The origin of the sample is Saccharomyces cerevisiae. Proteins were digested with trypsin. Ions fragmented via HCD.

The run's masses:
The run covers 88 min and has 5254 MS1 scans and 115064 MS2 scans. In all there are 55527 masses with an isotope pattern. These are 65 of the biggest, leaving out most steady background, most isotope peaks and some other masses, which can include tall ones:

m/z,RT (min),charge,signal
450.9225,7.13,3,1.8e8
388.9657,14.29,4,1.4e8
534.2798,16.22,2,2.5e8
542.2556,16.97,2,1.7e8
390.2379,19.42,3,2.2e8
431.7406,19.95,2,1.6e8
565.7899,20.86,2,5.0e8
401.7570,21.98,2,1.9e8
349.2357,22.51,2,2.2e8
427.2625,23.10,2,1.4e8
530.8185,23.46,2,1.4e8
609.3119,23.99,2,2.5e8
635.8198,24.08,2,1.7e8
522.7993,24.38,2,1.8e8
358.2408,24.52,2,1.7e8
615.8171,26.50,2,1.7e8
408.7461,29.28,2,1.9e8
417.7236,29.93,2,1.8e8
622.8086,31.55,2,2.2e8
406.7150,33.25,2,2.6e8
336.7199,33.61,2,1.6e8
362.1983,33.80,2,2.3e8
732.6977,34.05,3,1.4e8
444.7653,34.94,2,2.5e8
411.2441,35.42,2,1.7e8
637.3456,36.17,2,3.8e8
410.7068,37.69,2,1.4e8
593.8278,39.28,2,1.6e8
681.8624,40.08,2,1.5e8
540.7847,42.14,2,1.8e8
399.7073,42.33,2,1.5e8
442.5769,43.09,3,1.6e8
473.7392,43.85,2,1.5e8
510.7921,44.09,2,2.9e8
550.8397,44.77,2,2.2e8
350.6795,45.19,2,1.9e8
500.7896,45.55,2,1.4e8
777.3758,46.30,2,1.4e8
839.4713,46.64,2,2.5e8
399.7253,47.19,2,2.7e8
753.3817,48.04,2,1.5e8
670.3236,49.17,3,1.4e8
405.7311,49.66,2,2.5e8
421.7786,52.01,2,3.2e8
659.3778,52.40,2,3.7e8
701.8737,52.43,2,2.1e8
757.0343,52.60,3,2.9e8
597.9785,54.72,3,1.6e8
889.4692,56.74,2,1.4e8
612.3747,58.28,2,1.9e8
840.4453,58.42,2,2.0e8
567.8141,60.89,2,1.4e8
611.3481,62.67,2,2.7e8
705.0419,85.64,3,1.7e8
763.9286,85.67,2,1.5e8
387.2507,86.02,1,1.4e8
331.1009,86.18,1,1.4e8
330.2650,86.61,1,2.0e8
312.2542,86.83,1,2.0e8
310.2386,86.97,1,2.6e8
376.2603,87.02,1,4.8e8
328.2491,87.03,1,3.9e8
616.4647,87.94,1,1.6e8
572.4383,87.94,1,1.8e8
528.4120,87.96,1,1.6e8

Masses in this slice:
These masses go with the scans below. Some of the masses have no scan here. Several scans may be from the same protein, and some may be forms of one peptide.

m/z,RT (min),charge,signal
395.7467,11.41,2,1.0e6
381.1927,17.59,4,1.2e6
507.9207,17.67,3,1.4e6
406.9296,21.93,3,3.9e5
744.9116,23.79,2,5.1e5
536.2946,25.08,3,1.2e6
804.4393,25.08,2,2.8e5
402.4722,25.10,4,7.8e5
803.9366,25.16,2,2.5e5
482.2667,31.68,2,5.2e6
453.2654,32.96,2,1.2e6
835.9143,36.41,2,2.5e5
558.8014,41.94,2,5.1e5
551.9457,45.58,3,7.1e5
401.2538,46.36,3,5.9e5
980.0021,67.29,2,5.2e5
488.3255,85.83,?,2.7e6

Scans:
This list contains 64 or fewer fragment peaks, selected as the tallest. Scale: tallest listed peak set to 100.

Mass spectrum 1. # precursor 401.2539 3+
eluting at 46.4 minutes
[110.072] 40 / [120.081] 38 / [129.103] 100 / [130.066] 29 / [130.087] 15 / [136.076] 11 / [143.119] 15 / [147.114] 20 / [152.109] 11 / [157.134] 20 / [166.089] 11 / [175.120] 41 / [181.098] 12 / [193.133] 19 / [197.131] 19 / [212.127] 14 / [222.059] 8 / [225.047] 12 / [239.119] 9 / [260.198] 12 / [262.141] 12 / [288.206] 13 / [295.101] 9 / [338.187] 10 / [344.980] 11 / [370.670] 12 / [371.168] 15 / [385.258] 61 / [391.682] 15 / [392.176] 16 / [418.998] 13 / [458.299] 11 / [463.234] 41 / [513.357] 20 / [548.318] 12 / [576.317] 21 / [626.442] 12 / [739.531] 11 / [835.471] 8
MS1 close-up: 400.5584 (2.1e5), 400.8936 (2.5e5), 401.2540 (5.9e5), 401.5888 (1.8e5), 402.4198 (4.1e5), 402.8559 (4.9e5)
Candidate sequences:
1) [Gln->pyro-Glu]-QITHLLKPLR, probability 0.99
Protein: GTP:AMP phosphotransferase, mitochondrial (ADK2, P26364)
Peaks accounted for: y3 (385.258), y1 (175.120), b4 (463.234), imm(H) (110.072), b5 (576.317), y4 (513.357), y3++ (193.133), a2 (197.131), y2 (288.206), y5 (626.442), y6 (739.531)

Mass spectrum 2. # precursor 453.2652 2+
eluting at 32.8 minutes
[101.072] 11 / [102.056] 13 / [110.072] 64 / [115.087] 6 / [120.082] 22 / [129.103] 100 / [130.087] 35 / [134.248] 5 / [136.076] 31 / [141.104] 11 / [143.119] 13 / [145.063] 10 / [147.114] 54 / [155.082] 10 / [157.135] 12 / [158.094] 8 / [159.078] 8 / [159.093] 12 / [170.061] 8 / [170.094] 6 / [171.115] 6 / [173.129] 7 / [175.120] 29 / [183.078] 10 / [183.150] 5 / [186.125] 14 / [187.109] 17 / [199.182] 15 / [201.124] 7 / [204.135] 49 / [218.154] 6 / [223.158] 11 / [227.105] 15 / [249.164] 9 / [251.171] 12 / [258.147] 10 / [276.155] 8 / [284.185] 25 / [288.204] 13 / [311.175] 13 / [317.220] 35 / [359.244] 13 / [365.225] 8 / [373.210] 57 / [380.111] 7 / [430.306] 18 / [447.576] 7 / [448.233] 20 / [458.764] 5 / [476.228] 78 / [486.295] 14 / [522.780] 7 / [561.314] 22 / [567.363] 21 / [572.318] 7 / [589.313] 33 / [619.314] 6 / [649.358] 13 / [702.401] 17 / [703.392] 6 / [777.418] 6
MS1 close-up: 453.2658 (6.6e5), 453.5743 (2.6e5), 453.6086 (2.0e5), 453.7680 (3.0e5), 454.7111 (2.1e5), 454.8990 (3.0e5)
Candidate sequences:
1) [Gln->pyro-Glu]-QAGVHILGK, probability 0.99
Protein: Glutamyl-tRNA(Gln) amidotransferase subunit A, mitochondrial (HER2, Q03557)
Peaks accounted for: y1-H2O (129.103), b5 (476.228), imm(H) (110.072), y1 (147.114), y2 (204.135), y1-NH3 (130.087), y3 (317.220), b6 (589.313), y5++ (284.185), a6 (561.314), y5 (567.363), a5 (448.233), y4 (430.306), b7 (702.401), y2-NH3 (187.109), y2-H2O (186.125), internal LG-CO (143.119), imm(Q) (101.072), b2 (183.078), a2 (155.082), internal LG (171.115)

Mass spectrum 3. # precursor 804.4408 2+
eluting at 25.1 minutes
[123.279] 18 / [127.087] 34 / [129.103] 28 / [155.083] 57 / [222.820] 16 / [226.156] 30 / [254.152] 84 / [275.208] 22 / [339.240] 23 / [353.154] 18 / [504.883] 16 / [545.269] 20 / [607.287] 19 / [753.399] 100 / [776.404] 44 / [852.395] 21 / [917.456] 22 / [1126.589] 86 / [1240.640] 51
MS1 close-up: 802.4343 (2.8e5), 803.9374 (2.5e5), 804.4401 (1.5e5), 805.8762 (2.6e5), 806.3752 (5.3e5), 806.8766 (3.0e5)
Candidate sequences:
1) GPVINPLYPHEDKK as its M+1 isotope, probability 0.90
Protein: Glutamyl-tRNA(Gln) amidotransferase subunit A, mitochondrial (HER2, Q03557)
Peaks accounted for: y6 (753.399), y9 (1126.589), b3 (254.152), b2 (155.083), y10 (1240.640), a2 (127.087), a3 (226.156), y1-H2O (129.103), y2 (275.208), internal PHEDK (607.287)

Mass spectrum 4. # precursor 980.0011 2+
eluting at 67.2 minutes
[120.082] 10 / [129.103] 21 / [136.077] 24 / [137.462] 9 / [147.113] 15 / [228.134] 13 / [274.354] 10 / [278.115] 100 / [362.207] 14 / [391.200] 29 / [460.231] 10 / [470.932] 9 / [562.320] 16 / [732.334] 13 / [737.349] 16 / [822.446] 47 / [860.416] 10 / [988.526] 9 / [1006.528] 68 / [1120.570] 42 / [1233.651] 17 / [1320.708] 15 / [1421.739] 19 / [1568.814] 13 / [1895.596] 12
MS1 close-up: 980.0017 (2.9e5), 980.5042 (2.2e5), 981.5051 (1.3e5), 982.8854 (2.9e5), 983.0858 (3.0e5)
Candidate sequences:
1) YNIFTSINPSPYSITNK, probability 0.99
Protein: Glutamyl-tRNA(Gln) amidotransferase subunit A, mitochondrial (HER2, Q03557)
Peaks accounted for: b2 (278.115), y9 (1006.528), y7 (822.446), y10 (1120.570), b3 (391.200), imm(Y) (136.077), y1-H2O (129.103), y13 (1421.739), y11 (1233.651), y5 (562.320), y12 (1320.708), y1 (147.113), y3 (362.207), internal NI (228.134), y14 (1568.814), imm(F) (120.082), y9-H2O (988.526)

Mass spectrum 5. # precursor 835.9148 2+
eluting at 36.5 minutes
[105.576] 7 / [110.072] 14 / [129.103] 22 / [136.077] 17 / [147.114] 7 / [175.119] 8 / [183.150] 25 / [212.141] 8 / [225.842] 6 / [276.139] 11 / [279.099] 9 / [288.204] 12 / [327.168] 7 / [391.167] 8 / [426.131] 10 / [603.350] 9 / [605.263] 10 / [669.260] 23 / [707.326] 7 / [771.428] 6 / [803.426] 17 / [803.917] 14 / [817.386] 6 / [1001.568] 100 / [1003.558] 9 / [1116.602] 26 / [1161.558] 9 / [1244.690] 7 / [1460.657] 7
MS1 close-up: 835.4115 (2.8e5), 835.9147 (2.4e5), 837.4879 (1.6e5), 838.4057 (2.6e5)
Candidate sequences:
1) YDM[Oxidation]KDPTSLSVELR as its M+1 isotope, probability 0.99
Protein: Glutamyl-tRNA(Gln) amidotransferase subunit A, mitochondrial (HER2, Q03557)
Peaks accounted for: y9 (1001.568), y10 (1116.602), b5 (669.260), imm(Y) (136.077), y2 (288.204), internal M[Oxidation]K (276.139), b5-CH4SO (605.263), b3 (426.131), b2 (279.099), y5 (603.350), y1 (175.119), internal DM[Oxidation]K (391.167), y11 (1244.690)

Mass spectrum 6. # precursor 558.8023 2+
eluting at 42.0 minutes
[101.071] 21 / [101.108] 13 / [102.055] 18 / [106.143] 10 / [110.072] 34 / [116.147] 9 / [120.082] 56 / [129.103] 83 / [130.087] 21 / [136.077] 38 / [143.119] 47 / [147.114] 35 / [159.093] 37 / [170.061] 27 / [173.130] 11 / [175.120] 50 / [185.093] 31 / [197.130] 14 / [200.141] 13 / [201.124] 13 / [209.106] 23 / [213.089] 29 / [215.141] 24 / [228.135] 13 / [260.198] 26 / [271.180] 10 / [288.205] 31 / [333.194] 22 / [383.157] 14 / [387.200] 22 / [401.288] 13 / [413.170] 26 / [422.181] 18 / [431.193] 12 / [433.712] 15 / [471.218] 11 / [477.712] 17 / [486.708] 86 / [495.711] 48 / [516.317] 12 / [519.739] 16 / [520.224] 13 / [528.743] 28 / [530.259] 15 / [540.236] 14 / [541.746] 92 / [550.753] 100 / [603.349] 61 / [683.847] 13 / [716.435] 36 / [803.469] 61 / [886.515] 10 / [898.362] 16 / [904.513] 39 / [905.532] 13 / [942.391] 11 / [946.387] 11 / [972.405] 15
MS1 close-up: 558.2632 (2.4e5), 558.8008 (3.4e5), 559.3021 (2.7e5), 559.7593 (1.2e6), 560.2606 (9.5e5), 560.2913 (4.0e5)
Candidate sequences:
1) DPTSLSVELR, probability 0.99
Protein: Glutamyl-tRNA(Gln) amidotransferase subunit A, mitochondrial (HER2, Q03557)
Peaks accounted for: y7 (803.469), y5 (603.349), y1 (175.120), y8 (904.513), y6 (716.435), y2 (288.205), a2 (185.093), b2 (213.089), imm(E) (102.055), b4-H2O (383.157), y4 (516.317), y2-NH3 (271.180)

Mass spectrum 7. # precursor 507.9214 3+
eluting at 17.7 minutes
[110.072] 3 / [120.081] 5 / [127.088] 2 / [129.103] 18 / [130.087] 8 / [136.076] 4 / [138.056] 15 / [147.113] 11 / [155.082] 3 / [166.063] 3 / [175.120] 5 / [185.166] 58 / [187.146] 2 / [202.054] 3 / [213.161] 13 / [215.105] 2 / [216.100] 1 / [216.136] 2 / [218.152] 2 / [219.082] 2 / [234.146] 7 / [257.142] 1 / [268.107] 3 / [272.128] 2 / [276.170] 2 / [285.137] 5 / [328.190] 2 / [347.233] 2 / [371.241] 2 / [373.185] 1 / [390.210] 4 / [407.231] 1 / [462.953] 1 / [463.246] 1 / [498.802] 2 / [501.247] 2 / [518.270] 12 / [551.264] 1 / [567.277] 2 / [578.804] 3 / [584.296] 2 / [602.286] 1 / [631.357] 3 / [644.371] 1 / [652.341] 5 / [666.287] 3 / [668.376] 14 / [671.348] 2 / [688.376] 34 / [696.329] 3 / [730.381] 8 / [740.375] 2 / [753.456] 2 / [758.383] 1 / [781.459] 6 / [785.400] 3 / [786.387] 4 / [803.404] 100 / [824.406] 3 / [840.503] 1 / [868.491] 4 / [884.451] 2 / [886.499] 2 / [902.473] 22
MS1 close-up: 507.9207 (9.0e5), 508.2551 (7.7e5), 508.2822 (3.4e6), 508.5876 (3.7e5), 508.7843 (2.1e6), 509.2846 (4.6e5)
Candidate sequences:
1) AM[Oxidation]FGFKKEEGYAK, probability 0.90
Protein: ADP,ATP carrier protein 2 (PET9, P18239)
Peaks accounted for: y1-H2O (129.103), y1 (147.113), y1-NH3 (130.087), imm(F) (120.081), y11++ (652.341), imm(Y) (136.076), y10++ (578.804), b2-CH4SO (155.082), y7 (824.406), y6 (696.329), y2 (218.152), b2 (219.082), y5 (567.277)

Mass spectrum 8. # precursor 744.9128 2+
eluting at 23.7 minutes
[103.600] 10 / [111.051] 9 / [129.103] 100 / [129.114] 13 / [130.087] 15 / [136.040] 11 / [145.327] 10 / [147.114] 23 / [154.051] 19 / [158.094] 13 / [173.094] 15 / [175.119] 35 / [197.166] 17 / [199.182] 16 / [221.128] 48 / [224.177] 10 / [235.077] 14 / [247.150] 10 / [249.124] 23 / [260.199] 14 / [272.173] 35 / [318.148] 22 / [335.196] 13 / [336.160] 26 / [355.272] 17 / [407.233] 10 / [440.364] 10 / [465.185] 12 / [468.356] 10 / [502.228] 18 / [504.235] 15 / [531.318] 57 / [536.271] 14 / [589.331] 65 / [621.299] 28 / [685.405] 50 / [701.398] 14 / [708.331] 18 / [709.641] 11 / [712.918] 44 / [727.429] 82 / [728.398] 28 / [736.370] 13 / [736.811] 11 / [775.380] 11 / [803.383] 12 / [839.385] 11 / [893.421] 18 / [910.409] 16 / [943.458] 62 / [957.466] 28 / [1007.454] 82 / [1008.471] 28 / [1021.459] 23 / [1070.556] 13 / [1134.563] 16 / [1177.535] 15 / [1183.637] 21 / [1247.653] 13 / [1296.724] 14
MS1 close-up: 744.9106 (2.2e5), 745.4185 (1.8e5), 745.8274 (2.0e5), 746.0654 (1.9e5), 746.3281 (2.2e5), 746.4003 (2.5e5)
Candidate sequences:
1) KLLIQNQDEM[Oxidation]LK, probability 0.65
2) KILIQNQDEM[Oxidation]IK, probability 0.25
These differ only by I and L, which have the same mass.
Protein: ADP,ATP carrier protein 2 (PET9, P18239) (or a close relative)
Peaks accounted for (best match): y1-H2O (129.103), parent-CH4SO++ (712.918), y8-CH4SO (957.466), y8 (1021.459), y1 (147.114), y10-CH4SO (1183.637), y8-H2O++ (502.228), b3 (355.272), y9 (1134.563), y1-NH3 (130.087), y2 (260.199), y11-CH4SO (1296.724), y4 (536.271), y10 (1247.653), y9-CH4SO (1070.556), a4 (440.364), y3 (407.233), b4 (468.356), b2-H2O (224.177)

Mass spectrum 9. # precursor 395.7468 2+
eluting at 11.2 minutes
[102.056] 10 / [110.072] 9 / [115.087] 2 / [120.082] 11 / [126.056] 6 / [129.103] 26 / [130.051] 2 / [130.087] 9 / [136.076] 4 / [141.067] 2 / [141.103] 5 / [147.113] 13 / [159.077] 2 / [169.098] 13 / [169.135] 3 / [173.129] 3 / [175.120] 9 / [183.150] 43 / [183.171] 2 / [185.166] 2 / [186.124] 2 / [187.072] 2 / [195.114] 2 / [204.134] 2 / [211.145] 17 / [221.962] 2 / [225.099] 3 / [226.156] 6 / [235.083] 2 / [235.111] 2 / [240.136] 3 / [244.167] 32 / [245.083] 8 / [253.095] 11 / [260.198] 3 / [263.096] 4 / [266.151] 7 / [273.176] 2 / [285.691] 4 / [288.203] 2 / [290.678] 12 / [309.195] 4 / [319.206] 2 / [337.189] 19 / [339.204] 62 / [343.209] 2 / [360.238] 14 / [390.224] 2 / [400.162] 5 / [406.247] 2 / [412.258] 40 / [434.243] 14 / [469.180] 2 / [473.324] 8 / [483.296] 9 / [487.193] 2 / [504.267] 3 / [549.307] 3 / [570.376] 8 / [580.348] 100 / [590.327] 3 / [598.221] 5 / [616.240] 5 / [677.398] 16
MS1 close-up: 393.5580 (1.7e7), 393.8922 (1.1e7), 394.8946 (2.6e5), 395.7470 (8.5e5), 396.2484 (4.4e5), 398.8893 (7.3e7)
Candidate sequences:
1) LPPAPAPK, probability 0.99
Protein: ADP,ATP carrier protein 2 (PET9, P18239)
Peaks accounted for: y6 (580.348), y7++ (339.204), a2 (183.150), y4 (412.258), y2 (244.167), y1-H2O (129.103), internal PAPA (337.189), b2 (211.145), y7 (677.398), internal PPAPA (434.243), y1 (147.113), internal PA (169.098), y6++ (290.678), y5 (483.296), y1-NH3 (130.087), internal PPA (266.151), y2-H2O (226.156), internal PA-CO (141.103), internal APA (240.136), internal PP (195.114)

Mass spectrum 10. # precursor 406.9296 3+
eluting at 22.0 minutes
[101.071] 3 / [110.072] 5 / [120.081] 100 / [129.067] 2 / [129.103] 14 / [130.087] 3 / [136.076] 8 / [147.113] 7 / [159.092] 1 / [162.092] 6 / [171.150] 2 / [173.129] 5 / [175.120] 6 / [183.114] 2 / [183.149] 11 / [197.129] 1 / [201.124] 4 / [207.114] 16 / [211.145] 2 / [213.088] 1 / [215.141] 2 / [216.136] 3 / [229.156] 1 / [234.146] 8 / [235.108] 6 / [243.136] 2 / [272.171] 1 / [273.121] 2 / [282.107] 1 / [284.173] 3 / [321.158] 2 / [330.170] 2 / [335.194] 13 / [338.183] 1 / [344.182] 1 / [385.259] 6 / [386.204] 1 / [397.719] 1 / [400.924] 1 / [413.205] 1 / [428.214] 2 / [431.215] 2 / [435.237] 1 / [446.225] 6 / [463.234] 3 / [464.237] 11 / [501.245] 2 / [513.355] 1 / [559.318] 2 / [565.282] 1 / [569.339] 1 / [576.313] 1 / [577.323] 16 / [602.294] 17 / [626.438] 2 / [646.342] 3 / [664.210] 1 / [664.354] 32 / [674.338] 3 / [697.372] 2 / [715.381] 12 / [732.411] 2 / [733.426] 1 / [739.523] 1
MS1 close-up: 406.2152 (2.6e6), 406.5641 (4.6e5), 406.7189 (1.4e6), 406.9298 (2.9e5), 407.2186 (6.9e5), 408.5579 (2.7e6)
Against scan 1, this peptide measures about 17.03 Da heavier. Shared peaks include scan 1's y1, y3, y4, y5 and y6.
Candidate sequences:
1) QITHLLKPLR, probability 0.90
Protein: GTP:AMP phosphotransferase, mitochondrial (ADK2, P26364)
Peaks accounted for: y1 (175.120), y3 (385.259), imm(H) (110.072), b4-NH3 (463.234), a1 (101.071), y5 (626.438), y4 (513.355), y6 (739.523), b5-NH3 (576.313), parent-H2O+++ (400.924)
Likely co-fragmented peptide: FSIETSK (2+), giving y1 (147.113), y2 (234.146), b2 (235.108), y3 (335.194), y4 (464.237), y5 (577.323), y6 (664.354)

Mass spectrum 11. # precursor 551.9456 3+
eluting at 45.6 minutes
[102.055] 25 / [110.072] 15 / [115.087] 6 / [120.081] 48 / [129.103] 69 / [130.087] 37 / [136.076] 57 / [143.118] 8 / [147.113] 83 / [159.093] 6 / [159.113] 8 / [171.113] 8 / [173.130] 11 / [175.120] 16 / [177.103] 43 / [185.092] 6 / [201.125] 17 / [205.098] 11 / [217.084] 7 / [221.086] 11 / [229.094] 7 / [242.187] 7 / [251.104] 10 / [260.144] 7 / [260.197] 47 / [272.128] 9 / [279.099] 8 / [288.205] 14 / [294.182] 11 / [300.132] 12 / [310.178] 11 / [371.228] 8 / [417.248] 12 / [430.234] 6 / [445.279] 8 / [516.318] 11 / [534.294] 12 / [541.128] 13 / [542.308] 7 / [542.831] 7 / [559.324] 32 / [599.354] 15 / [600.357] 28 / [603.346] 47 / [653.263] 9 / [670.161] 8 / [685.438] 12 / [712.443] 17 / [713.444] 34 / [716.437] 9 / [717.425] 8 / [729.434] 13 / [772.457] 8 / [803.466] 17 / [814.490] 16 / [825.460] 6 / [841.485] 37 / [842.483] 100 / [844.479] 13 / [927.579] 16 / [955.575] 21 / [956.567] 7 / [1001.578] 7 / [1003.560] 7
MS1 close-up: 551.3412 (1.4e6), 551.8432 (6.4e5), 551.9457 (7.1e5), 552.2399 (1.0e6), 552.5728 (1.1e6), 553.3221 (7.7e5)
Relative to scan 6, the neutral mass is about 537.22 Da heavier. The peaks in common include that scan's y1, y2, y4, y5, y6 and y7.
Candidate sequences:
1) YDMKDPTSLSVELR, probability 0.99
Protein: Glutamyl-tRNA(Gln) amidotransferase subunit A, mitochondrial (HER2, Q03557)
Peaks accounted for: imm(Y) (136.076), y5 (603.346), imm(E) (102.055), y7 (803.466), y1 (175.120), y2 (288.205), y3 (417.248), y4 (516.318), a2 (251.104), b5 (653.263), y6 (716.437), b2 (279.099)

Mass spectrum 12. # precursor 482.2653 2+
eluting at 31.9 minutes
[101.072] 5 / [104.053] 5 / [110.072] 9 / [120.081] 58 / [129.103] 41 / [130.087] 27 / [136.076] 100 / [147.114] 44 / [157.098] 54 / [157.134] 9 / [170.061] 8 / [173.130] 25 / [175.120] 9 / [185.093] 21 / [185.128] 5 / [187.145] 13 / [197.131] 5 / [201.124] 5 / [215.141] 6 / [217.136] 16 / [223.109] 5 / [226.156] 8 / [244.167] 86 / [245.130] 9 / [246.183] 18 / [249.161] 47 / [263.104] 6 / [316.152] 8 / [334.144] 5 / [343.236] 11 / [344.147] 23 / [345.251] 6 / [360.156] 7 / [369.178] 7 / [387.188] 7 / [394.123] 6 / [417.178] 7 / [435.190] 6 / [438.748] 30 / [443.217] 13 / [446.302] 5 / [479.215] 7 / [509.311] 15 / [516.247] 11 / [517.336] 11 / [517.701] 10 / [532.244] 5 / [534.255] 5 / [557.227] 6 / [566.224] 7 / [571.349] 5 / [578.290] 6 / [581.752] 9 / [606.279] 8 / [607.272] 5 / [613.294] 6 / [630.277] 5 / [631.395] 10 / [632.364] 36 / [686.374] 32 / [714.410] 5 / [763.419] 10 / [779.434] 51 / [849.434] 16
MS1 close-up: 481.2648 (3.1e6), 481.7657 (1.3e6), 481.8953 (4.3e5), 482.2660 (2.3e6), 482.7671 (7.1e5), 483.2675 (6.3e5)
Candidate sequences:
1) SPFDATVVK, probability 0.99
Protein: Glutamyl-tRNA(Gln) amidotransferase subunit A, mitochondrial (HER2, Q03557)
Peaks accounted for: imm(F) (120.081), a2 (157.098), y7 (779.434), y1 (147.114), y1-H2O (129.103), y6 (632.364), y8++ (438.748), y1-NH3 (130.087), b2 (185.093), y2 (246.183), y5 (517.336), internal PFD (360.156), internal DATV (387.188), internal FDAT (435.190), y3 (345.251), y4-NH3++ (215.141), internal PFDAT (532.244), internal FDA (334.144), y4 (446.302)

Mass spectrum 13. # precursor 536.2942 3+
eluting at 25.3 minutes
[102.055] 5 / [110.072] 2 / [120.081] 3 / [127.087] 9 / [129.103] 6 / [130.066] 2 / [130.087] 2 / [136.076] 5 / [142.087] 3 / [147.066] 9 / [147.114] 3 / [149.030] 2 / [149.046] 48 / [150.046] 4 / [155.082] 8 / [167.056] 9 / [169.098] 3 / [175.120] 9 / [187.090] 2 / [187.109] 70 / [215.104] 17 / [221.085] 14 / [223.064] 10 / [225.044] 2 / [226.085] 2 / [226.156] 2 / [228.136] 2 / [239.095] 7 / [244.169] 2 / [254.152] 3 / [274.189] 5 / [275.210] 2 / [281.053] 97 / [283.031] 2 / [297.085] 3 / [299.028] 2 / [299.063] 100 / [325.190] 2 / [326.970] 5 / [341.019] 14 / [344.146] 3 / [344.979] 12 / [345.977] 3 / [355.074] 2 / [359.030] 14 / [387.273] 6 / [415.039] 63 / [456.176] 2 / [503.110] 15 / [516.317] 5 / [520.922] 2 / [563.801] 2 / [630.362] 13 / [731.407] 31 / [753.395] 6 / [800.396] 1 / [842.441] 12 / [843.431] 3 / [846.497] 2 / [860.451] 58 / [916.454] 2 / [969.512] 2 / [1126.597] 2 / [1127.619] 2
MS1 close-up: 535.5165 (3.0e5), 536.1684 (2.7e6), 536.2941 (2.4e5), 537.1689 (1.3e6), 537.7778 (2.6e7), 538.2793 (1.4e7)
Candidate sequences:
1) GPVINPLYPHEDKK, probability 0.99
Protein: Glutamyl-tRNA(Gln) amidotransferase subunit A, mitochondrial (HER2, Q03557)
Peaks accounted for: y3-NH3++ (187.109), a2 (127.087), b2 (155.082), y6 (753.395), y1-H2O (129.103), imm(E) (102.055), imm(Y) (136.076), y1 (147.114), b3 (254.152), y7 (916.454), a3 (226.156), y9++ (563.801), imm(H) (110.072), y1-NH3 (130.087), y2 (275.210), y9 (1126.597)

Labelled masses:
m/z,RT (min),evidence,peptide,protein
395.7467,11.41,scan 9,LPPAPAPK,PET9
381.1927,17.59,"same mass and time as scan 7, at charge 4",AM[Oxidation]FGFKKEEGYAK,PET9
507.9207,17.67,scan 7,AM[Oxidation]FGFKKEEGYAK,PET9
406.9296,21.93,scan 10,QITHLLKPLR,ADK2
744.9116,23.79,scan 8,KLLIQNQDEM[Oxidation]LK (I or L uncertain),PET9 (or a close relative)
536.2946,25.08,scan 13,GPVINPLYPHEDKK,HER2
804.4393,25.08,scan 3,GPVINPLYPHEDKK as its M+1 isotope,HER2
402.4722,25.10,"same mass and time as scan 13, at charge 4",GPVINPLYPHEDKK,HER2
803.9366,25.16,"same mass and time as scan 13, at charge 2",GPVINPLYPHEDKK,HER2
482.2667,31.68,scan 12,SPFDATVVK,HER2
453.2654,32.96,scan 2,[Gln->pyro-Glu]-QAGVHILGK,HER2
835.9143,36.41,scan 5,YDM[Oxidation]KDPTSLSVELR as its M+1 isotope,HER2
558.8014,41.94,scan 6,DPTSLSVELR,HER2
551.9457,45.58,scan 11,YDMKDPTSLSVELR,HER2
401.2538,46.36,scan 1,[Gln->pyro-Glu]-QITHLLKPLR,ADK2
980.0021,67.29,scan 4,YNIFTSINPSPYSITNK,HER2
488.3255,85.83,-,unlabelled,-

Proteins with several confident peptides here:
- Scans 2, 3, 4, 5, 6, 11, 12 and 13: 6 peptides of Glutamyl-tRNA(Gln) amidotransferase subunit A, mitochondrial (HER2, Q03557). These scans cover residues 21-37, 74-82, 86-94, 112-125 and 209-222 of its 464 residues.
- Scans 7, 8 and 9: 3 peptides of ADP,ATP carrier protein 2 (PET9, P18239). These scans cover residues 11-18, 48-59 and 113-125 of its 318 residues. 1 of the peptides could also come from a close relative.